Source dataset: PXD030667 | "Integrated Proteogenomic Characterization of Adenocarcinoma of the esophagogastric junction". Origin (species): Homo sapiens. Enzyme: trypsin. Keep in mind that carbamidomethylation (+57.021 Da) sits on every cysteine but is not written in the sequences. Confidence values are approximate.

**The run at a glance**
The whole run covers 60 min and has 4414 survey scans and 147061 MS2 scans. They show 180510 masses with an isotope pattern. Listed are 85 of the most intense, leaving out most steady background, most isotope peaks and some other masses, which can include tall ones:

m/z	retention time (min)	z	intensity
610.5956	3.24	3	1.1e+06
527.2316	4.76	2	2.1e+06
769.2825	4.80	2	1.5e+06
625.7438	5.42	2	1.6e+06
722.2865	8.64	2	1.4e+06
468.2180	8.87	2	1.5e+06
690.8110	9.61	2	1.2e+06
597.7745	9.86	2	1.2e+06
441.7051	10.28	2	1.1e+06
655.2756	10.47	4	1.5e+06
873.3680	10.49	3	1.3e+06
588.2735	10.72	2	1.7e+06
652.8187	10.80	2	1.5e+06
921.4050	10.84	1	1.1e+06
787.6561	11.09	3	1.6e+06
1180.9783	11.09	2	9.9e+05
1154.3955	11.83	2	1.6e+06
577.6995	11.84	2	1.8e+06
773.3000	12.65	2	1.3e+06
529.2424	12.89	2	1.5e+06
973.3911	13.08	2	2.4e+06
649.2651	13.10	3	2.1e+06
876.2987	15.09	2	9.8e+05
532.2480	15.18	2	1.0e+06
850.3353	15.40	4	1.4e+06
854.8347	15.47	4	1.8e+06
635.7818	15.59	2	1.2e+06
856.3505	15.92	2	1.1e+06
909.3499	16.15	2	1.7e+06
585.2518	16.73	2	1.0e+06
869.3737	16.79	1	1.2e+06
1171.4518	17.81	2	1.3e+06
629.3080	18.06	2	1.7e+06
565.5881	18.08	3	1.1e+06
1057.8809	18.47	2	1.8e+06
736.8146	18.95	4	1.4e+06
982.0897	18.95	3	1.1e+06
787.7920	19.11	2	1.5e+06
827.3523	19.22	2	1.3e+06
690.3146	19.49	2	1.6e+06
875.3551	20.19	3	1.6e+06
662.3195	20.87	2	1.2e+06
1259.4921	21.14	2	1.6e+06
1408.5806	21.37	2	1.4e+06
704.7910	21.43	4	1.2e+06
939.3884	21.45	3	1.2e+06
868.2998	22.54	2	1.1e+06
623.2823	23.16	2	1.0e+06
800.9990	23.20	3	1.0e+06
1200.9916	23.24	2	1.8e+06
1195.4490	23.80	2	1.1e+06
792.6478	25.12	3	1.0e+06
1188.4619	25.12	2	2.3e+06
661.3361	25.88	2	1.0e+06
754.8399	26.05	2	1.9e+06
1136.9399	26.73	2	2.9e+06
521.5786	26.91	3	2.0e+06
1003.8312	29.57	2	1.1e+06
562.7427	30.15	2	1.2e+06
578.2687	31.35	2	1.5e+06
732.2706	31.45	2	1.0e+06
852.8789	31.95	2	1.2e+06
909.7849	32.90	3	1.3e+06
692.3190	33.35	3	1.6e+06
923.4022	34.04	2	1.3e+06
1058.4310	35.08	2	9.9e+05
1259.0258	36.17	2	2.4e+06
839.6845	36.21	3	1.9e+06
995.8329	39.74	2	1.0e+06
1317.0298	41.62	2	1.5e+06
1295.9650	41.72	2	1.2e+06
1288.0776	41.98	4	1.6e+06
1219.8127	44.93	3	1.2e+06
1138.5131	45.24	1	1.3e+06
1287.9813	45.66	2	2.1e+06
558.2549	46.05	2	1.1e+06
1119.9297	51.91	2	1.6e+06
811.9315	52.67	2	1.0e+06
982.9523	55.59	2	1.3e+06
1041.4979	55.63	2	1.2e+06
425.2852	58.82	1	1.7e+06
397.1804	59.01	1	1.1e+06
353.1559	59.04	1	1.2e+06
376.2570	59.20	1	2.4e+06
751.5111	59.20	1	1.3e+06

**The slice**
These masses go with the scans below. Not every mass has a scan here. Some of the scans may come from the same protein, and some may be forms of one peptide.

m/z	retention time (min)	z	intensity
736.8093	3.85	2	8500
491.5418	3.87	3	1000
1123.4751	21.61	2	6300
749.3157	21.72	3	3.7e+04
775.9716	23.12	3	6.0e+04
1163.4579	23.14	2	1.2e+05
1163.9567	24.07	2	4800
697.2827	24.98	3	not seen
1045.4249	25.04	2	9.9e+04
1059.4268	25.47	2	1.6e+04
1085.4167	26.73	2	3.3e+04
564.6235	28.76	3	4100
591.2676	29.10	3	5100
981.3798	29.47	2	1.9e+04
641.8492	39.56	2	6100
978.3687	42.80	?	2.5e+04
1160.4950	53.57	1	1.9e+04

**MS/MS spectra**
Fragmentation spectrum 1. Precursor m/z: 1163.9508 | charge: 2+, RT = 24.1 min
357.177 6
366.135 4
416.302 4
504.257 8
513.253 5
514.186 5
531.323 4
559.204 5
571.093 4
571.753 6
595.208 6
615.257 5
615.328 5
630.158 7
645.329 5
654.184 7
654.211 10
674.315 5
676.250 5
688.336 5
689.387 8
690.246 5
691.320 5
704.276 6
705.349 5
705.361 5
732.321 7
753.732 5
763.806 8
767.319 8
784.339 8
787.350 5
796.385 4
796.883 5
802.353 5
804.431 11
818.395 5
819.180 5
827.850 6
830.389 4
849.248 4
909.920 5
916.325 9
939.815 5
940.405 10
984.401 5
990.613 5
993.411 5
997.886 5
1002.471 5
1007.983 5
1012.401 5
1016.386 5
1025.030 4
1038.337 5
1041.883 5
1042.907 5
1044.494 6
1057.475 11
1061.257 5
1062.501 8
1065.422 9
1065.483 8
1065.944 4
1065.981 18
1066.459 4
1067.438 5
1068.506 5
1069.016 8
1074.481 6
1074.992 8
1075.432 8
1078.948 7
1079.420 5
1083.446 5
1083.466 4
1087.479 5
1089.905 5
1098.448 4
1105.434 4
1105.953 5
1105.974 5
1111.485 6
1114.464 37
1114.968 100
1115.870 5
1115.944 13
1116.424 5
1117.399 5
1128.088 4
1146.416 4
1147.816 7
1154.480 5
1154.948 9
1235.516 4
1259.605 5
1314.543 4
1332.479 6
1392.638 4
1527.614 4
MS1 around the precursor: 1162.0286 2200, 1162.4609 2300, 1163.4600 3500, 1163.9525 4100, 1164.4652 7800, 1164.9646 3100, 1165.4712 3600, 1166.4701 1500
Call: KDS(ph)NELS(ph)DSAGEEDSADLKR at M+1
Probability: 40%
Runners-up: KDS(ph)NELSDS(ph)AGEEDSADLKR at M+1 (confidence 5%)
Same sequence; the site is what is uncertain.
Peak labels under the best match: p-H3PO4 2+ iso1 (1114.968); p-H3PO4 2+ (1114.464); y7 (804.431); b5 (654.211); p-NH3 2+ (1154.948); y6 (689.387); y9 (1062.501); y9-H2O (1044.494); y15-H2O 2+ (827.850); y18 2+ (1041.883); y12-H2O (1259.605); y13 (1392.638); y4 (531.323); y3 (416.302)

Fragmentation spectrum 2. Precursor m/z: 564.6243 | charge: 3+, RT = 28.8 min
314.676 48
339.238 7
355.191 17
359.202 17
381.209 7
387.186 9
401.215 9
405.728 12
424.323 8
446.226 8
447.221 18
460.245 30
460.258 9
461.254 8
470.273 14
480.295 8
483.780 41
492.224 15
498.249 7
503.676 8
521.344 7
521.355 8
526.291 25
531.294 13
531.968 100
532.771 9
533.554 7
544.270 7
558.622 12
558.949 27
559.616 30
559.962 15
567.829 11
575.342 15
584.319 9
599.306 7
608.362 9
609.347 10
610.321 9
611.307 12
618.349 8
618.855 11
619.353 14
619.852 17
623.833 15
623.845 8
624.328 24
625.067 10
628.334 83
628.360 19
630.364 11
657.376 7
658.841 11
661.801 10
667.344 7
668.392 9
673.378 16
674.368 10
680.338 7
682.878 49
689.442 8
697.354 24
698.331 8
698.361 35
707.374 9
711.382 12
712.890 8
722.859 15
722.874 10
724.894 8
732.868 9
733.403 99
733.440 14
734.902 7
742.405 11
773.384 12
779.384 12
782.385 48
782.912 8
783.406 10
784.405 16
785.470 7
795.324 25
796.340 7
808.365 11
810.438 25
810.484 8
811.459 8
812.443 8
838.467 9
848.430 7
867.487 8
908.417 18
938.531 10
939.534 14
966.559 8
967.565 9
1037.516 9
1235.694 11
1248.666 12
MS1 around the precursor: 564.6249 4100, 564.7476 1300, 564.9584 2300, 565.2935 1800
Call: KTESPIKLS(ph)PATPSR
Probability: 99%
Peak labels: p-H3PO4 3+ (531.968); y14-H3PO4 2+ (733.403); y6 (628.334); y13-H3PO4 2+ (682.878); y14 2+ (782.385); y6 2+ (314.676); b9-H3PO4 2+ (483.780); y4 (460.245); p-NH3 3+ (558.949); y7 (795.324); y8-H3PO4 (810.438); y7-H3PO4 (697.354); y8 (908.417); y3 (359.202); b12-H3PO4 2+ iso3 (619.852); y11 2+ (623.833); y13-H2O 2+ (722.859); b12-H3PO4 2+ iso2 (619.353); y5 (531.294); p-H2O 3+ (558.622); y6-NH3 (611.307); y8-H3PO4 2+ (405.728); y14-H2O 2+ (773.384); b11-H3PO4 2+ (567.829); b12-H3PO4 (1235.694); b12-NH3 2+ (658.841); b12-H3PO4 2+ iso1 (618.855); y9-H3PO4 (938.531); b9 2+ (532.771); y6-H2O (610.321); b9-H3PO4 iso1 (967.565); b12-H3PO4 2+ (618.349); b4 (446.226); b9-H3PO4 (966.559); internal PIK (339.238); b12 2+ (667.344)

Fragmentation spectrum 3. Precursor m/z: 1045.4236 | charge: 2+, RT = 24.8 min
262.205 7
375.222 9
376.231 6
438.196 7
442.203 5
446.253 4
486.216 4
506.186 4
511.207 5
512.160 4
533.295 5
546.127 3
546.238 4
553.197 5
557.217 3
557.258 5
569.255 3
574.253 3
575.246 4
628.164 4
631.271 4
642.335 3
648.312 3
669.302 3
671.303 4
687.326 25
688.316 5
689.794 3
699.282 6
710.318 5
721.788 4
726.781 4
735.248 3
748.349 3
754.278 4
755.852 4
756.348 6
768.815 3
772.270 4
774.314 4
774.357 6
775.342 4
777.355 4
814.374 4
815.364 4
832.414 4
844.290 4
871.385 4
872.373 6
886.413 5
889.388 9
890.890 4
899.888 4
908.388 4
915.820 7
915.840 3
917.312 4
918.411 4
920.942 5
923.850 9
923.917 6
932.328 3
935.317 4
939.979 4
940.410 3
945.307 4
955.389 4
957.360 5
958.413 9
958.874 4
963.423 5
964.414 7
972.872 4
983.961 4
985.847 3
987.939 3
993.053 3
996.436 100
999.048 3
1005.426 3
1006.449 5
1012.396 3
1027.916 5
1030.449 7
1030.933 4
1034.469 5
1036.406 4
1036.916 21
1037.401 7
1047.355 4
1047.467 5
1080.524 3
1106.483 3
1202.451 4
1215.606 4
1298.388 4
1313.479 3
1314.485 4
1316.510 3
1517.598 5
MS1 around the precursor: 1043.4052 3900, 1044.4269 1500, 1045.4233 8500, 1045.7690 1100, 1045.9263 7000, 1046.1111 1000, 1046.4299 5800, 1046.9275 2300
Call: KDSNELSDS(ph)AGEEDSADLK
Probability: 98%
Peak labels: p-H3PO4 2+ (996.436); b6 (687.326); p-NH3 2+ (1036.916); y3 (375.222); b8 (889.388); b9-H3PO4 (958.413); y17 2+ (923.850); b7-H2O (756.348); b8-NH3 (872.373); b7 (774.357); y9 (963.423); y5 (533.295); y10 (1034.469); y4 (446.253); b8-H2O (871.385); y18-NH3 2+ (972.872); p-H2O 2+ (1036.406); b12 iso1 (1314.485); y7 (777.355); y6 (648.312); b17 2+ (915.840); b5 (574.253); b12 (1313.479); y12 (1316.510); b5-NH3 (557.217)

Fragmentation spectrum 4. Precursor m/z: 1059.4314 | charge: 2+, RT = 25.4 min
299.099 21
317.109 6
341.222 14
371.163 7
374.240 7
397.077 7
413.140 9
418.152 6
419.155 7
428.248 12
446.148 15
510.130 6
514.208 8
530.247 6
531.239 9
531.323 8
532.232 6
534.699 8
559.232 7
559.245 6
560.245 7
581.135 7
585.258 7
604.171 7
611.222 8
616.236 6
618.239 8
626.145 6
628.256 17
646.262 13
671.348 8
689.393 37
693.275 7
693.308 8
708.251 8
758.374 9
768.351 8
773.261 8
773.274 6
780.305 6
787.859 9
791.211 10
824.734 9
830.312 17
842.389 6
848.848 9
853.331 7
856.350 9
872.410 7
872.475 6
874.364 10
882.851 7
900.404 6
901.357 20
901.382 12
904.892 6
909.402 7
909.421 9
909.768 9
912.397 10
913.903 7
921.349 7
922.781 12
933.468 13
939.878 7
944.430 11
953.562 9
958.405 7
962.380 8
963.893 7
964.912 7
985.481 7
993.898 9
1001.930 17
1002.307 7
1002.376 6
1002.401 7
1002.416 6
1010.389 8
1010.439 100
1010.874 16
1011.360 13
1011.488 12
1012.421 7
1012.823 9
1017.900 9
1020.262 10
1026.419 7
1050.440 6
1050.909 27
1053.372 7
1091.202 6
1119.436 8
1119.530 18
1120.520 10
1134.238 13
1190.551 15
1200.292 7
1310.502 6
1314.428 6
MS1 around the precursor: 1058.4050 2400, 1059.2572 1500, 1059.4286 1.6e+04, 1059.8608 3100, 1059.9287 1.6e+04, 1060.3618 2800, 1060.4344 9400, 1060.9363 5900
Call: DSNELSDS(ph)AGEEDSADLKR
Probability: 80%
Runners-up: DSNELS(ph)DSAGEEDSADLKR (confidence 20%)
Same sequence; the site is what is uncertain.
Peak labels under the best match: p-H3PO4 2+ (1010.439); y6 (689.393); p-NH3 2+ (1050.909); b3-H2O (299.099); b9-H3PO4 (901.357); y10 (1119.530); y18 2+ (1001.930); b6-H2O (628.256); b8-H3PO4 (830.312); b4 (446.148); y11 (1190.551); b6 (646.262); y8 (933.468); y16 2+ (901.382); internal ADLK (428.248); a5 (531.239); y15-H3PO4 2+ (787.859); y4 (531.323); y17 2+ (958.405); y17-H3PO4 2+ (909.402); b5 (559.232); b3 (317.109); b12 (1314.428); p-H2O 2+ (1050.440); y14 2+ (780.305)

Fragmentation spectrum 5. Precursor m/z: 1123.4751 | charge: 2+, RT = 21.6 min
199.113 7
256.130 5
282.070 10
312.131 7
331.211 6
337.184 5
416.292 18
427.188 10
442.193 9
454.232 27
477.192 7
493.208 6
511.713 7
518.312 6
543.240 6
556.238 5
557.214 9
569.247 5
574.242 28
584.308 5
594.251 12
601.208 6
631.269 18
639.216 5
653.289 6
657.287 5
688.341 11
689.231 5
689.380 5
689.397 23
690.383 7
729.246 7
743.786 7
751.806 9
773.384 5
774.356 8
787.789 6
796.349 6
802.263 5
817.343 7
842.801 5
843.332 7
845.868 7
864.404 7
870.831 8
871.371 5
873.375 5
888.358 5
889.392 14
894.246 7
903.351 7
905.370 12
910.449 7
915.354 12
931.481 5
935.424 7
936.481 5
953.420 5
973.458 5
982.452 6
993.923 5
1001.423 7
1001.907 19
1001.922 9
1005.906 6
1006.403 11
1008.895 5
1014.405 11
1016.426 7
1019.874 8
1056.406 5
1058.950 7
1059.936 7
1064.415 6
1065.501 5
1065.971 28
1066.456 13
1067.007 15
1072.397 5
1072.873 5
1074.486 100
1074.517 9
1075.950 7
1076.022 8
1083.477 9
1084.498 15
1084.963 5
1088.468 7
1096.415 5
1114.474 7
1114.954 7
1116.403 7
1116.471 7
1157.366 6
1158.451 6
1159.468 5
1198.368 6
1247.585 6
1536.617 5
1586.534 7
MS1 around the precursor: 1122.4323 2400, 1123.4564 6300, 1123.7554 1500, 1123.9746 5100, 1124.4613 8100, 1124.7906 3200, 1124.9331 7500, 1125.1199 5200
Relative to scan 3, this peptide measures about 156.10 Da heavier. Recurring here: scan 3's b5, b7 and b8. Shifted by that mass, divided by the ion's charge: scan 3's y5 to 689.397 (y6 here), y17 2+ to 1001.922 (y18 2+ here).
Call: KDSNELSDS(ph)AGEEDSADLKR
Probability: 90%
Peak labels: p-H3PO4 2+ (1074.486); b5 (574.242); y6 (689.397); y3 (416.292); b8 (889.392); b4-H2O (427.188); y18 2+ (1001.922); b5-NH3 (557.214); b7 (774.356); p-NH3 2+ (1114.954); p-H2O 2+ (1114.474); b5-H2O (556.238); b8-H2O (871.371); b9 (1056.406)

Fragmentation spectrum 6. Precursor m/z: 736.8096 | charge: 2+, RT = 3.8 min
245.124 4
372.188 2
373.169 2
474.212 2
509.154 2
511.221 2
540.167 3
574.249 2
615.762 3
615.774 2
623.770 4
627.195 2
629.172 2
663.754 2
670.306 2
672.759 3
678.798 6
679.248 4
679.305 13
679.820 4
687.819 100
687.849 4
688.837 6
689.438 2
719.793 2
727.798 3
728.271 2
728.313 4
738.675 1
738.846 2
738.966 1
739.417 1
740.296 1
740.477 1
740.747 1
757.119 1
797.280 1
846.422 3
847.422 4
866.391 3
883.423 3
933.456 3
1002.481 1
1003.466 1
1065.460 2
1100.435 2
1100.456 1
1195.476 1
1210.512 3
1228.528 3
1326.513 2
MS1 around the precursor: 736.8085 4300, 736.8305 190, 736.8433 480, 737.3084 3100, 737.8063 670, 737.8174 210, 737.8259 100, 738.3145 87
Call: KEDS(ph)SPKEETDK
Probability: 95%
Peak labels: p-H3PO4 2+ (687.819); y11-H3PO4 2+ (623.770); p-H2O 2+ (727.798); y7 (846.422); y8 (933.456); b8-H3PO4 (883.423); y11 2+ (672.759); b4 (540.167); b11-H3PO4 (1228.528); b3 (373.169); b11 2+ (663.754); b5 (627.195); y4-H2O (474.212); b11 (1326.513); y9 (1100.456); y9-H3PO4 (1002.481)

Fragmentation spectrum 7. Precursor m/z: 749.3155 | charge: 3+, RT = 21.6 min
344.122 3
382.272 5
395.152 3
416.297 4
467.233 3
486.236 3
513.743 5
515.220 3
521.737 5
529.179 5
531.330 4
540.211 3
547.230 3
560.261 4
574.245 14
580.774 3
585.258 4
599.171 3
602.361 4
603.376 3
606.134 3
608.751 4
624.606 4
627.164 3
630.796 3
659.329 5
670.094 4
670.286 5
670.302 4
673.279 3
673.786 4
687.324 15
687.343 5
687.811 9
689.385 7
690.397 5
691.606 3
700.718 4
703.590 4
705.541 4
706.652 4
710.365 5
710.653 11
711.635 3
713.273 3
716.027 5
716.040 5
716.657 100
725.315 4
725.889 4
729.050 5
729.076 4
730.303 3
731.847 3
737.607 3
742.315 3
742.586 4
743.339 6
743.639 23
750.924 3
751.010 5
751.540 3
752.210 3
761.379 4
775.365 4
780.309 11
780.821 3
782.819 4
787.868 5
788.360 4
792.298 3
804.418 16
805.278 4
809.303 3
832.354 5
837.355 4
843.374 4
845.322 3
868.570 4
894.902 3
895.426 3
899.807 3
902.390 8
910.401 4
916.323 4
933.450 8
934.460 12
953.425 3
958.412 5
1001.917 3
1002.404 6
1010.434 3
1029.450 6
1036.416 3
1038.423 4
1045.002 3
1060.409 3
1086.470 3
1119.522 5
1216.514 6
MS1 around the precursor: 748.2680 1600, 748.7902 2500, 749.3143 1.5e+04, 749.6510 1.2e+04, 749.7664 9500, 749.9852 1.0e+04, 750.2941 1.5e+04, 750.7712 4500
Same neutral mass as scan 5, at another charge and at about the same time. The peaks in common include that scan's b5, y3, y6 and y18 2+.
Call: KDSNELSDS(ph)AGEEDSADLKR
Probability: 60%
Runners-up: KDSNELS(ph)DSAGEEDSADLKR (confidence 40%)
Same sequence; the site is what is uncertain.
Peak labels under the best match: p-H3PO4 3+ (716.657); p-NH3 3+ (743.639); y7 (804.418); b6 (687.324); b5 (574.245); y14 2+ (780.309); y13-H3PO4 2+ (687.811); y8 (933.450); y6 (689.385); b10-H3PO4 (1029.450); y12-H2O 2+ (670.286); a6 (659.329); y15-H3PO4 2+ (787.868); y17 2+ (958.412); y10 (1119.522); y4 (531.330); y3 (416.297); b6-NH3 (670.302); y5 (602.361); y10 2+ (560.261); y18 2+ (1001.917); y8 2+ (467.233); b14-H3PO4 2+ (730.303); y19-H3PO4 2+ (1010.434); b19 2+ (1036.416); b10-H3PO4 2+ (515.220); b11-H3PO4 (1086.470)

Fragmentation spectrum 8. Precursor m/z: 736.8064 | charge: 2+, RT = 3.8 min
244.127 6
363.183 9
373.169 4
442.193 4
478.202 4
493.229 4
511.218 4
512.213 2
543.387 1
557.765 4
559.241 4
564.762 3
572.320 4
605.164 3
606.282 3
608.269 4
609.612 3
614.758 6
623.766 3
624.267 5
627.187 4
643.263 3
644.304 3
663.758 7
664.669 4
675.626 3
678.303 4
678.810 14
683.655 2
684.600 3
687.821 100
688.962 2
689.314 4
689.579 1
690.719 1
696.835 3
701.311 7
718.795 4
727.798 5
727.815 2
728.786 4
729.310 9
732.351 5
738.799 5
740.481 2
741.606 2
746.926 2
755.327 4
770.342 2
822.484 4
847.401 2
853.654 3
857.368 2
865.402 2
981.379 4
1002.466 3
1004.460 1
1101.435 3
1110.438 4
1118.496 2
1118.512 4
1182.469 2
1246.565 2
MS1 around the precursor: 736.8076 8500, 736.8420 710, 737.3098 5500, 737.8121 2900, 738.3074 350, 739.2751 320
The same precursor as scan 6 and at about the same time. Recurring here: scan 6's b3, b5 and b11 2+.
Call: KEDS(ph)SPKEETDK
Probability: 60%
Runners-up: KEDSS(ph)PKEETDK (confidence 40%)
Same sequence; the site is what is uncertain.
Peak labels under the best match: p-H3PO4 2+ (687.821); y3 (363.183); b11 2+ (663.758); y2-H2O (244.127); b11-H3PO4 2+ (614.758); p-H2O 2+ (727.798); y6-NH3 (732.351); b4-H3PO4 (442.193); b5 (627.187); b3 (373.169); b8 (981.379); b9 (1110.438); y10-H3PO4 2+ (559.241); y11-H3PO4 2+ (623.766); y9-H3PO4 (1002.466); y11-H3PO4 (1246.565)

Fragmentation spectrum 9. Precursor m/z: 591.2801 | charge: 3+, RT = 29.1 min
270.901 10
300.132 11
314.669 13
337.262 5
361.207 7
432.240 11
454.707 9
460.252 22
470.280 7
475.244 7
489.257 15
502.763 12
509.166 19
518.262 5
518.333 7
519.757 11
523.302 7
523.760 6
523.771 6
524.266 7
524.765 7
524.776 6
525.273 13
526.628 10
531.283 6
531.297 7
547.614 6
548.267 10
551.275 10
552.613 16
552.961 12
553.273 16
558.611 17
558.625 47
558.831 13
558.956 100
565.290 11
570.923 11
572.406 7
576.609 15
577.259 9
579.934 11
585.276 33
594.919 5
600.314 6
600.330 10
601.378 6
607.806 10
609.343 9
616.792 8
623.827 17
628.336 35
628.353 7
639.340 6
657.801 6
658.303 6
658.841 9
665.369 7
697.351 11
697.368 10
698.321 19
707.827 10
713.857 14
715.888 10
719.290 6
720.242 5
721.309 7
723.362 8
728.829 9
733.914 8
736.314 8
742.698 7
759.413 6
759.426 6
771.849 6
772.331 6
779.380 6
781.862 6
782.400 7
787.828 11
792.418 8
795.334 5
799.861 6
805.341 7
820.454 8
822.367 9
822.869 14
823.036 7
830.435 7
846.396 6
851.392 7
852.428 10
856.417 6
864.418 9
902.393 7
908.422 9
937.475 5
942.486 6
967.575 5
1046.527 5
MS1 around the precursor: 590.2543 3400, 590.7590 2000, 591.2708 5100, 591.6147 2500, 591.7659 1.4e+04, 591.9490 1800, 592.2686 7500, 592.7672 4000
Compared with scan 2, this peptide measures about 79.97 Da heavier. Shared peaks include that scan's y4, y5, y6, y6 2+, y7, y8 and y11 2+. Shifted by that mass, divided by the ion's charge: scan 2's y14 2+ to 822.367.
Call: KTES(ph)PIKLS(ph)PATPSR
Probability: 90%
Runners-up: KT(ph)ESPIKLS(ph)PATPSR (confidence 10%)
Same sequence; the site is what is uncertain.
Peak labels under the best match: p-H3PO4 3+ (558.625); y6 (628.336); p-H2O 3+ (585.276); y4 (460.252); b4-NH3 (509.166); b12-H2O 2+ (698.321); y11 2+ (623.827); b8 2+ (489.257); y14 2+ iso1 (822.869); y6 2+ (314.669); b5-H3PO4 (525.273); b11-H3PO4 2+ (607.806); y7-H3PO4 (697.368); b7 (864.418); y8 (908.422); y8 2+ (454.707); y14 2+ (822.367); b6 (736.314); b6-NH3 (719.290); b9-H3PO4 2+ (523.771); b7-H2O (846.396); y13 2+ (771.849); y5 (531.283); y7 (795.334); b9-H3PO4 (1046.527)

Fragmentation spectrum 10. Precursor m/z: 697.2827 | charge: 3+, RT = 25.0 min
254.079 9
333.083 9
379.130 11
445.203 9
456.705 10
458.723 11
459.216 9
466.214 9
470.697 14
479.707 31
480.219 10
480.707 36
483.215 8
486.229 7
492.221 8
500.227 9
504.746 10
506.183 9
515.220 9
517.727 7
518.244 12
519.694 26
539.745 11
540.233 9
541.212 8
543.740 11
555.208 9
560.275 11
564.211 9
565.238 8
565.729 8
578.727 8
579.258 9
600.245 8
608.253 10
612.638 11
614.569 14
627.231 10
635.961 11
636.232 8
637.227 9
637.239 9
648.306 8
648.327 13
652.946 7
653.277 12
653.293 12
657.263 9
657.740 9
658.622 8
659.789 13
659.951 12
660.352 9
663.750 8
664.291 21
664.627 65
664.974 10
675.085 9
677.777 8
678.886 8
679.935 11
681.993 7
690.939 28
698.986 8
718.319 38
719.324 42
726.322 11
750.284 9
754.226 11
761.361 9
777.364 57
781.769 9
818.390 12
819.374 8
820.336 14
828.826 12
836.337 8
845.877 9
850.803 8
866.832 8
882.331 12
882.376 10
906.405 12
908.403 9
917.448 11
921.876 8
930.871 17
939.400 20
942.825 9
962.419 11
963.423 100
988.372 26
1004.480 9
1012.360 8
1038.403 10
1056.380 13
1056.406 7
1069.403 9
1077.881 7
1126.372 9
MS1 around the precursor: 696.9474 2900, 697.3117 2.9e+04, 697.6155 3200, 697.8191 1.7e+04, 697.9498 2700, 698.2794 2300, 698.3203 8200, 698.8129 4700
The same neutral mass as scan 3, in a different charge state and at about the same time. A modification may sit on another residue here, which would move the fragments between the two sites. Shared peaks include that scan's y6, y7 and y9.
Call: KDSNELS(ph)DSAGEEDSADLK
Probability: 80%
Runners-up: KDSNELSDS(ph)AGEEDSADLK (confidence 5%)
Same sequence; the site is what is uncertain.
Peak labels under the best match: y9 (963.423); p-H3PO4 3+ (664.627); y7 (777.364); b9-H3PO4 2+ (479.707); b9-H2O 2+ (519.694); b9 (1056.380); y6 (648.327); y13-H3PO4 2+ (653.277); y8 (906.405); b11-H3PO4 2+ (543.740); b12-H3PO4 2+ (608.253); b10-H3PO4 2+ (515.220); b4 (445.203); b10 2+ (564.211); b10-H2O 2+ (555.208); y14-NH3 2+ (750.284); b17-H3PO4 2+ (866.832); y10 2+ (517.727)

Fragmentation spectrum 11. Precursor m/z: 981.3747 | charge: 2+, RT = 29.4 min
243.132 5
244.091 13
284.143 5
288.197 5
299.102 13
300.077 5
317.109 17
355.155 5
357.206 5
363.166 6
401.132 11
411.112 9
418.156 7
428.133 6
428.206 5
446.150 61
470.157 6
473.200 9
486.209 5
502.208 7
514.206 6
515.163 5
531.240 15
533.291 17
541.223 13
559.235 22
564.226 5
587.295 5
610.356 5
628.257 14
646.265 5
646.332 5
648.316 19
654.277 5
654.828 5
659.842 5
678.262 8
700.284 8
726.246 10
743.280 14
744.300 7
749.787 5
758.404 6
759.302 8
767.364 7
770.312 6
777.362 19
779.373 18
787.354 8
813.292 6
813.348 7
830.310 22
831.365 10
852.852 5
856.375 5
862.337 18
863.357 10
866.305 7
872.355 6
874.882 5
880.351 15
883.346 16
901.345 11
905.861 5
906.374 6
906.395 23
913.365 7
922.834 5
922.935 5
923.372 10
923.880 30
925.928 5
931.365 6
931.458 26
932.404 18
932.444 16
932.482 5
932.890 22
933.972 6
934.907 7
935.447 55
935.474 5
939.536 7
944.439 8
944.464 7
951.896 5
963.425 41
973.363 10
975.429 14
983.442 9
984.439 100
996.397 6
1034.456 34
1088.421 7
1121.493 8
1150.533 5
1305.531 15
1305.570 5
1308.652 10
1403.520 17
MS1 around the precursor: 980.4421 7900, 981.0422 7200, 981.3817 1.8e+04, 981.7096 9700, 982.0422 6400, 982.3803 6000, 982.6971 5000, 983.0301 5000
Relative to scan 3, the neutral mass is about 128.10 Da lighter. Recurring here: scan 3's y5, y6, y7, y9 and y10. Moved by the same mass: that scan's b5 to 446.150 (b4 here), b6 to 559.235 (b5 here).
Call: DSNELS(ph)DSAGEEDSADLK
Probability: 95%
Runners-up: DSNELSDS(ph)AGEEDSADLK (confidence 5%)
Same sequence; the site is what is uncertain.
Peak labels under the best match: b4 (446.150); y9 (963.425); y10 (1034.456); y17 2+ (923.880); y8 (906.395); b5 (559.235); b8-H3PO4 (830.310); y7 (777.362); y6 (648.316); p-H3PO4 2+ (932.404); b3 (317.109); y13 (1403.520); y5 (533.291); y16 2+ (880.351); y13-H3PO4 (1305.531); a5 (531.240); b7-H3PO4 (743.280); b6-H3PO4 (628.257); internal NE (244.091); b5-H2O (541.223); b3-H2O (299.102); b9-H3PO4 (901.345); b6 (726.246); y16-H3PO4 2+ (831.365); y11 (1121.493); a4 (418.156); b4-H2O (428.133); y17-H3PO4 2+ (874.882); y3-H2O (357.206); b3-NH3 (300.077); internal EL (243.132); y14-H2O 2+ (749.787)

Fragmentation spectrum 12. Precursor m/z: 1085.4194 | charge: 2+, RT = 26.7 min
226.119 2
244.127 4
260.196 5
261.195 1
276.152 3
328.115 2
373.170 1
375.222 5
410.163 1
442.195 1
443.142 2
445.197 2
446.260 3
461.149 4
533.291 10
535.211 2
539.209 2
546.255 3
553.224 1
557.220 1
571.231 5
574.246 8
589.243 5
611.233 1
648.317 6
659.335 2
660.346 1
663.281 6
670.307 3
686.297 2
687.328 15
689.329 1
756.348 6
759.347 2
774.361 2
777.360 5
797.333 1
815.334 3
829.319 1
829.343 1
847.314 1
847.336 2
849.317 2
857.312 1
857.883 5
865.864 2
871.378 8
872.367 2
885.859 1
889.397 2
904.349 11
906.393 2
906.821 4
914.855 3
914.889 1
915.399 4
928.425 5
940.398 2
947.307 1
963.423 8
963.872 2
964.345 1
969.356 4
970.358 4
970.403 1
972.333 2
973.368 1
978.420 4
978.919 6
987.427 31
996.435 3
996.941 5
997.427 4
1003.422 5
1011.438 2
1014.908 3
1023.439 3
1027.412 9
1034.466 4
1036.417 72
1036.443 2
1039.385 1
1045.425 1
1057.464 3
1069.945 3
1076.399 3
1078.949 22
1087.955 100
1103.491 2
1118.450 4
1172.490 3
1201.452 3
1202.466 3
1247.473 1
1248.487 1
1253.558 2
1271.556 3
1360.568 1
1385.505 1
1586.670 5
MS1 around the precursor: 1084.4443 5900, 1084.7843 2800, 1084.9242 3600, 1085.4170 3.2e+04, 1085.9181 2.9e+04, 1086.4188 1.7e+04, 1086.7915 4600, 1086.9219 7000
Compared with scan 3, this peptide measures about 79.99 Da heavier. The peaks in common include scan 3's b6, y3, y4, y5, y6, y7, y9 and y10.
Call: KDSNELS(ph)DS(ph)AGEEDSADLK
Probability: 99%
Peak labels: p-H3PO4 2+ (1036.417); b6 (687.328); y5 (533.291); b5 (574.246); b8-H3PO4 (871.378); y9 (963.423); y6 (648.317); b7-H3PO4 (756.348); y2 (260.196); y7 (777.360); y3 (375.222); b17-H3PO4 2+ (906.821); y10 (1034.466); b8 iso1 (970.358); internal EEDS (461.149); b8 (969.356); b2 (244.127); b6-NH3 (670.307); y11 iso1 (1202.466); y4 (446.260); y17-H3PO4 2+ (914.855); y11 (1201.452); p-H2O 2+ (1076.399); a6 (659.335); b16-H3PO4 2+ (849.317); y7-H2O (759.347); b4 (445.197); b2-H2O (226.119); y8 (906.393); y11-H3PO4 (1103.491); b17-NH3 2+ (947.307); b5-NH3 (557.220); y13-H3PO4 (1385.505)

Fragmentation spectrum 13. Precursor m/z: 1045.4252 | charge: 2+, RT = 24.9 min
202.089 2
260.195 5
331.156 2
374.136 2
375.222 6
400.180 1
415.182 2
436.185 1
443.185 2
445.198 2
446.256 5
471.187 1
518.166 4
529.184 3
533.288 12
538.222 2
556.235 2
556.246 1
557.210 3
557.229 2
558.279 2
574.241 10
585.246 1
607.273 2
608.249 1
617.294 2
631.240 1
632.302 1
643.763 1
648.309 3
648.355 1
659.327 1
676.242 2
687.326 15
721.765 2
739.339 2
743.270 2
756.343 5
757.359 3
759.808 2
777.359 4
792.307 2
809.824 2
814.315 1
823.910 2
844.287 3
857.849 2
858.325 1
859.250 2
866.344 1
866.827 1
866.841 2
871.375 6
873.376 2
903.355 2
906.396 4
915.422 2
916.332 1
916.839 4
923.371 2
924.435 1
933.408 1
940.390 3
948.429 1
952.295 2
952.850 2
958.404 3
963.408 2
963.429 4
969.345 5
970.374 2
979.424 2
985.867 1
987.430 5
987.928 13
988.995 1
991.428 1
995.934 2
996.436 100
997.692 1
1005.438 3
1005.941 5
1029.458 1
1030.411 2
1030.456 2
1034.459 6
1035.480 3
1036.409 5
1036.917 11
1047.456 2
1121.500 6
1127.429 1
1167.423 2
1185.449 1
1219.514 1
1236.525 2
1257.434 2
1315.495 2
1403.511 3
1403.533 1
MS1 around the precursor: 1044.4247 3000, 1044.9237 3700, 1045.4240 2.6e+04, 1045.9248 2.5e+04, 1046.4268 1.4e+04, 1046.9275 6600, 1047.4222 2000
The same precursor as scan 3 and at about the same time. A modification may sit on another residue here, which would move the fragments between the two sites. Recurring here: scan 3's b6, y3, y4, y5, y6, y7, y9 and y10.
Call: KDSNELS(ph)DSAGEEDSADLK
Probability: 99%
Peak labels: p-H3PO4 2+ (996.436); b6 (687.326); y5 (533.288); p-NH3 2+ (1036.917); b5 (574.241); y10 (1034.459); b8-H3PO4 (871.375); y3 (375.222); y11 (1121.500); p-H2O 2+ (1036.409); b7-H3PO4 (756.343); y4 (446.256); y2 (260.195); b8 (969.345); y9 (963.429); y7 (777.359); y8 (906.396); b9-H3PO4 (958.404); y6 (648.309); y13 (1403.511); b18-H3PO4 2+ (923.371); b3 (331.156); b13 2+ (721.765); y12 (1236.525); b17-H3PO4 2+ (866.841); b11-NH3 (1167.423); b5-H2O (556.235); b10-H3PO4 iso1 (1030.456); b5-NH3 (557.229); b4 (445.198); b10 (1127.429); a6 (659.327); b16 2+ (858.325); y15-H2O 2+ (814.315); b12-H3PO4 2+ (608.249); b10-H3PO4 (1029.458); y12-NH3 (1219.514)

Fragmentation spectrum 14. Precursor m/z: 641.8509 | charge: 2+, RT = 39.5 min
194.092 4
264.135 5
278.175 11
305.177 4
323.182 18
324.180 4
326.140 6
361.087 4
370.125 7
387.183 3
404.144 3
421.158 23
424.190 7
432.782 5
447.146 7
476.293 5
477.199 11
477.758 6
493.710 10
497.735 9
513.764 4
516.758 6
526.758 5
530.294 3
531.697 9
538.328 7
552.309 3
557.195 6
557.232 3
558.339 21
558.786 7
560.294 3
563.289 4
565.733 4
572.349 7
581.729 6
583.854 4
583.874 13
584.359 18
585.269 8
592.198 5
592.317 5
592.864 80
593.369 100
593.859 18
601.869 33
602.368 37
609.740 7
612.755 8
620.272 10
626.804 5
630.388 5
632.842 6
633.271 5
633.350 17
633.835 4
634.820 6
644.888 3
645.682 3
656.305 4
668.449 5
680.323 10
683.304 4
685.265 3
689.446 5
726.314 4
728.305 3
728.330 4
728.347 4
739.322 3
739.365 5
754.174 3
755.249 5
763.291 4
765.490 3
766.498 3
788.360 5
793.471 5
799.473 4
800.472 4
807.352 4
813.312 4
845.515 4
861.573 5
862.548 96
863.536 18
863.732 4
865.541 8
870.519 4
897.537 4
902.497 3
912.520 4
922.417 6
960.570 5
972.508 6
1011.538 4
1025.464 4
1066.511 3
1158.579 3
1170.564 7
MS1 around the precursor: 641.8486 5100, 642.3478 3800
Call: PRS(ph)PPLPAVIR
Probability: 99%
Peak labels: p-H3PO4 2+ iso1 (593.369); y8 (862.548); p-H3PO4 2+ (592.864); b3 (421.158); b3-H3PO4 (323.182); y5-NH3 (538.328); p-H2O 2+ (632.842); y6 (668.449); y9-H2O (1011.538); y8-NH3 (845.515); b6 (728.347); y7 (765.490)

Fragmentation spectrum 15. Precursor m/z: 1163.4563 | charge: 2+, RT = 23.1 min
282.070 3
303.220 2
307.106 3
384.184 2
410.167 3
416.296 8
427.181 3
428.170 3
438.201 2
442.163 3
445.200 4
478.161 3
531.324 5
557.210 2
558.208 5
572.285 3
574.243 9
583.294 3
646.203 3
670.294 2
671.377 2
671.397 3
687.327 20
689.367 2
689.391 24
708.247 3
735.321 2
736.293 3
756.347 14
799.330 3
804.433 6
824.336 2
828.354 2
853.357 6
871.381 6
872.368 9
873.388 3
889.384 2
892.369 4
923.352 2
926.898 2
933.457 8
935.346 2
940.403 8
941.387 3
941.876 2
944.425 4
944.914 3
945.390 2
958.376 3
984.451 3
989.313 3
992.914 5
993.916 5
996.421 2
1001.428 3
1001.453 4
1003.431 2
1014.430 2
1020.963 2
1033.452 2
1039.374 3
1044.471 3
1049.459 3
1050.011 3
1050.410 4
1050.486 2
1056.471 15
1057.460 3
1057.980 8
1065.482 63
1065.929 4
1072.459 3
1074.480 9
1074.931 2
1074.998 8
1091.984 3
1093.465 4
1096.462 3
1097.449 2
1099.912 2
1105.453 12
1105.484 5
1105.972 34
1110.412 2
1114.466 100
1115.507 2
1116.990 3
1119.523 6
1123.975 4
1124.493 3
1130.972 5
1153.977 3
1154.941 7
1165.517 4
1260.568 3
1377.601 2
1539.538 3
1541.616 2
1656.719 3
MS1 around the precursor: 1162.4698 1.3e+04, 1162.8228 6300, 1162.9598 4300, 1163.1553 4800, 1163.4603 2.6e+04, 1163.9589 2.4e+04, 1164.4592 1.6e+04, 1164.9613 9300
Compared with scan 5, this peptide measures about 79.96 Da heavier. Shared peaks include that scan's b5, y3 and y6.
Call: KDSNELS(ph)DS(ph)AGEEDSADLKR
Probability: 99%
Peak labels: p-H3PO4 2+ (1114.466); y6 (689.391); b6 (687.327); b7-H3PO4 (756.347); b5 (574.243); y8 (933.457); y3 (416.296); p-NH3 2+ (1154.941); b8-H3PO4 (871.381); y10 (1119.523); y4 (531.324); y18-H3PO4 2+ (992.914); y19-H3PO4 2+ (1050.410); b4 (445.200); y16-H3PO4 2+ (892.369); b14-H3PO4 (1539.538); y14-H3PO4 (1541.616); y6-H2O (671.377); b6-NH3 (670.294)

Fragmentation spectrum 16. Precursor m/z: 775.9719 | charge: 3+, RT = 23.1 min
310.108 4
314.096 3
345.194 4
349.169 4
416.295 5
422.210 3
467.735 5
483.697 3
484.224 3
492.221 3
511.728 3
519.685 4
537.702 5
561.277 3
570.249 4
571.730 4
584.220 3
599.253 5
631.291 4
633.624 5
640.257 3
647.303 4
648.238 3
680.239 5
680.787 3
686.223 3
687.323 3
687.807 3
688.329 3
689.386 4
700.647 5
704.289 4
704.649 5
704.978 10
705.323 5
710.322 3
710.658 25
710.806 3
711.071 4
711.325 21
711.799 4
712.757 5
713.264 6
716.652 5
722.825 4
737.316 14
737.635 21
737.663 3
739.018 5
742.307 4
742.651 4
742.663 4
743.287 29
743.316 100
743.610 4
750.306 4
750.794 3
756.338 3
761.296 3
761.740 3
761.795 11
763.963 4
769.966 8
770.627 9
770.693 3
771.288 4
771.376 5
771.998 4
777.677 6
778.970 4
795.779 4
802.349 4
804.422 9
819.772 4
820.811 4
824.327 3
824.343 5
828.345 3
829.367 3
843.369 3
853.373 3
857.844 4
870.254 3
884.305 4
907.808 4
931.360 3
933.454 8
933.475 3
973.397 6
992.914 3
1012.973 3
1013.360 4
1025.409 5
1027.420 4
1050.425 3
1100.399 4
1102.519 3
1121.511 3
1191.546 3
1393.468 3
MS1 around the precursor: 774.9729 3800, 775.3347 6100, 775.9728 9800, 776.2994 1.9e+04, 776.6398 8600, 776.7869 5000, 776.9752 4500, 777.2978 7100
The same neutral mass as scan 15, in a different charge state and at about the same time. The peaks in common include that scan's b6, y3, y6 and y8.
Call: KDSNELS(ph)DS(ph)AGEEDSADLKR
Probability: 98%
Peak labels: p-H3PO4 3+ (743.316); y7 (804.422); p-H2O 3+ (769.966); y8 (933.454); b13-H3PO4 2+ iso1 (713.264); b13-H3PO4 2+ (712.757); y3 (416.295); y6 2+ (345.194); y6 (689.386); b19-H3PO4 2+ (1027.420); b9-H3PO4 2+ (519.685); y14-H3PO4 2+ (771.288); b13 2+ (761.740); b7-H3PO4 (756.338); y19-H3PO4 2+ (1050.425); b12 (1393.468); y13-H3PO4 2+ (687.807); b12-H3PO4 2+ (648.238); y18-H3PO4 2+ (992.914); b6 (687.323); y10-NH3 (1102.519)

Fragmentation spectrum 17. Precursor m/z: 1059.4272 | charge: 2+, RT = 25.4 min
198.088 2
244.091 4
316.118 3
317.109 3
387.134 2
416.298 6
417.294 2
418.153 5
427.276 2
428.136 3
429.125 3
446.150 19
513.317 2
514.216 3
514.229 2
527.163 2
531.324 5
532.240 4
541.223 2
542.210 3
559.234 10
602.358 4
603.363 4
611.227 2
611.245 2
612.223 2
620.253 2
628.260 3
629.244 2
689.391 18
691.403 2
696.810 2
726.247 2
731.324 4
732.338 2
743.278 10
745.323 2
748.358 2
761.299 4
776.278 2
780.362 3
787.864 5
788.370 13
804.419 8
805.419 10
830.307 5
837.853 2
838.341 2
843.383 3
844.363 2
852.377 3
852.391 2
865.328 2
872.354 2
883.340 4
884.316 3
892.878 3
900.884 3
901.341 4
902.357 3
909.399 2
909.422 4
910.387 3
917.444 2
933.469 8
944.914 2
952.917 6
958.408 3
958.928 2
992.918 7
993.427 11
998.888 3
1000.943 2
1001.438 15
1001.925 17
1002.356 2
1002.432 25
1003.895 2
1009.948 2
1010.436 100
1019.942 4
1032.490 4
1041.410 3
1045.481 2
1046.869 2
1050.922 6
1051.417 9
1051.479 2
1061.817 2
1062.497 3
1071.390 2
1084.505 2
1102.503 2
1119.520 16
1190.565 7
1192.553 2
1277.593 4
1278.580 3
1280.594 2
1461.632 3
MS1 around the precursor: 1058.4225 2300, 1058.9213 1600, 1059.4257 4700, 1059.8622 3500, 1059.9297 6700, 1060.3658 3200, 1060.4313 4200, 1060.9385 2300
Compared with scan 5, this peptide measures about 128.10 Da lighter. Shared peaks include scan 5's y3, y6 and y18 2+. Moved by the same mass: that scan's b5 to 446.150 (b4 here).
Call: DSNELS(ph)DSAGEEDSADLKR
Probability: 95%
Peak labels: p-H3PO4 2+ (1010.436); y18 2+ iso1 (1002.432); b4 (446.150); y6 (689.391); y18 2+ (1001.925); y10 (1119.520); y18-H2O 2+ iso1 (993.427); b5 (559.234); b7-H3PO4 (743.278); p-NH3 2+ iso1 (1051.417); y8 (933.469); y7 (804.419); y11 (1190.565); y18-H2O 2+ (992.918); y3 (416.298); y18-H3PO4 2+ (952.917); p-NH3 2+ (1050.922); b8-H3PO4 (830.307); a4 (418.153); y4 (531.324); y15-H3PO4 2+ (787.864); b9-H3PO4 (901.341); y17-H3PO4 2+ (909.422); internal NE (244.091); y14-H3PO4 2+ (731.324); y5 (602.358); y12 (1277.593); b4-NH3 (429.125); b6-H3PO4 (628.260); y17 2+ (958.408); y9 (1062.497); y16-NH3 2+ (892.878); b3 (317.109); b4-H2O (428.136); b5-NH3 (542.210); y14-H3PO4 (1461.632); b6 (726.247); y16-H3PO4 2+ (852.391); y9-NH3 (1045.481); y10-NH3 (1102.503); y4-H2O (513.317); b5-H2O (541.223); y13 2+ (696.810)

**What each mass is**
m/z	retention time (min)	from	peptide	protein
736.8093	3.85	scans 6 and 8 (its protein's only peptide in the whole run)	KEDS(ph)SPKEETDK	AEBP1 (rests on one peptide)
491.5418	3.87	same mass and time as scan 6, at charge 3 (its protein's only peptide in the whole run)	KEDS(ph)SPKEETDK	AEBP1 (rests on one peptide)
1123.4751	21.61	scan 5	KDSNELSDS(ph)AGEEDSADLKR	MORC2
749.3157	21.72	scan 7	KDSNELSDS(ph)AGEEDSADLKR (site uncertain)	MORC2
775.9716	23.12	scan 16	KDSNELS(ph)DS(ph)AGEEDSADLKR	MORC2
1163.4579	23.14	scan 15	KDSNELS(ph)DS(ph)AGEEDSADLKR	MORC2
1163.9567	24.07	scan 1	KDS(ph)NELS(ph)DSAGEEDSADLKR at M+1 (only a guess)	MORC2, if the peptide is right
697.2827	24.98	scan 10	KDSNELS(ph)DSAGEEDSADLK (site uncertain)	MORC2
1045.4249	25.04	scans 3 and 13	KDSNELS(ph)DSAGEEDSADLK	MORC2
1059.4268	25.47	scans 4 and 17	DSNELS(ph)DSAGEEDSADLKR	MORC2
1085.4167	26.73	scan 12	KDSNELS(ph)DS(ph)AGEEDSADLK	MORC2
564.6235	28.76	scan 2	KTESPIKLS(ph)PATPSR	MORC2
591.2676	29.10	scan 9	KTES(ph)PIKLS(ph)PATPSR (site uncertain)	MORC2
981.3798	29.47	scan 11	DSNELS(ph)DSAGEEDSADLK (site uncertain)	MORC2
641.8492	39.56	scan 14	PRS(ph)PPLPAVIR	MORC2
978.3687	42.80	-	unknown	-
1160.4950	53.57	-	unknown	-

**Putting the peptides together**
- Scans 2, 3, 4, 5, 7, 9, 10, 11, 12, 13, 14, 15, 16 and 17: 6 peptides of ATPase MORC2 (MORC2, Q9Y6X9). These scans cover residues 613-623, 722-736 and 771-790 of its 1032 residues. Scan 1 may belong here too.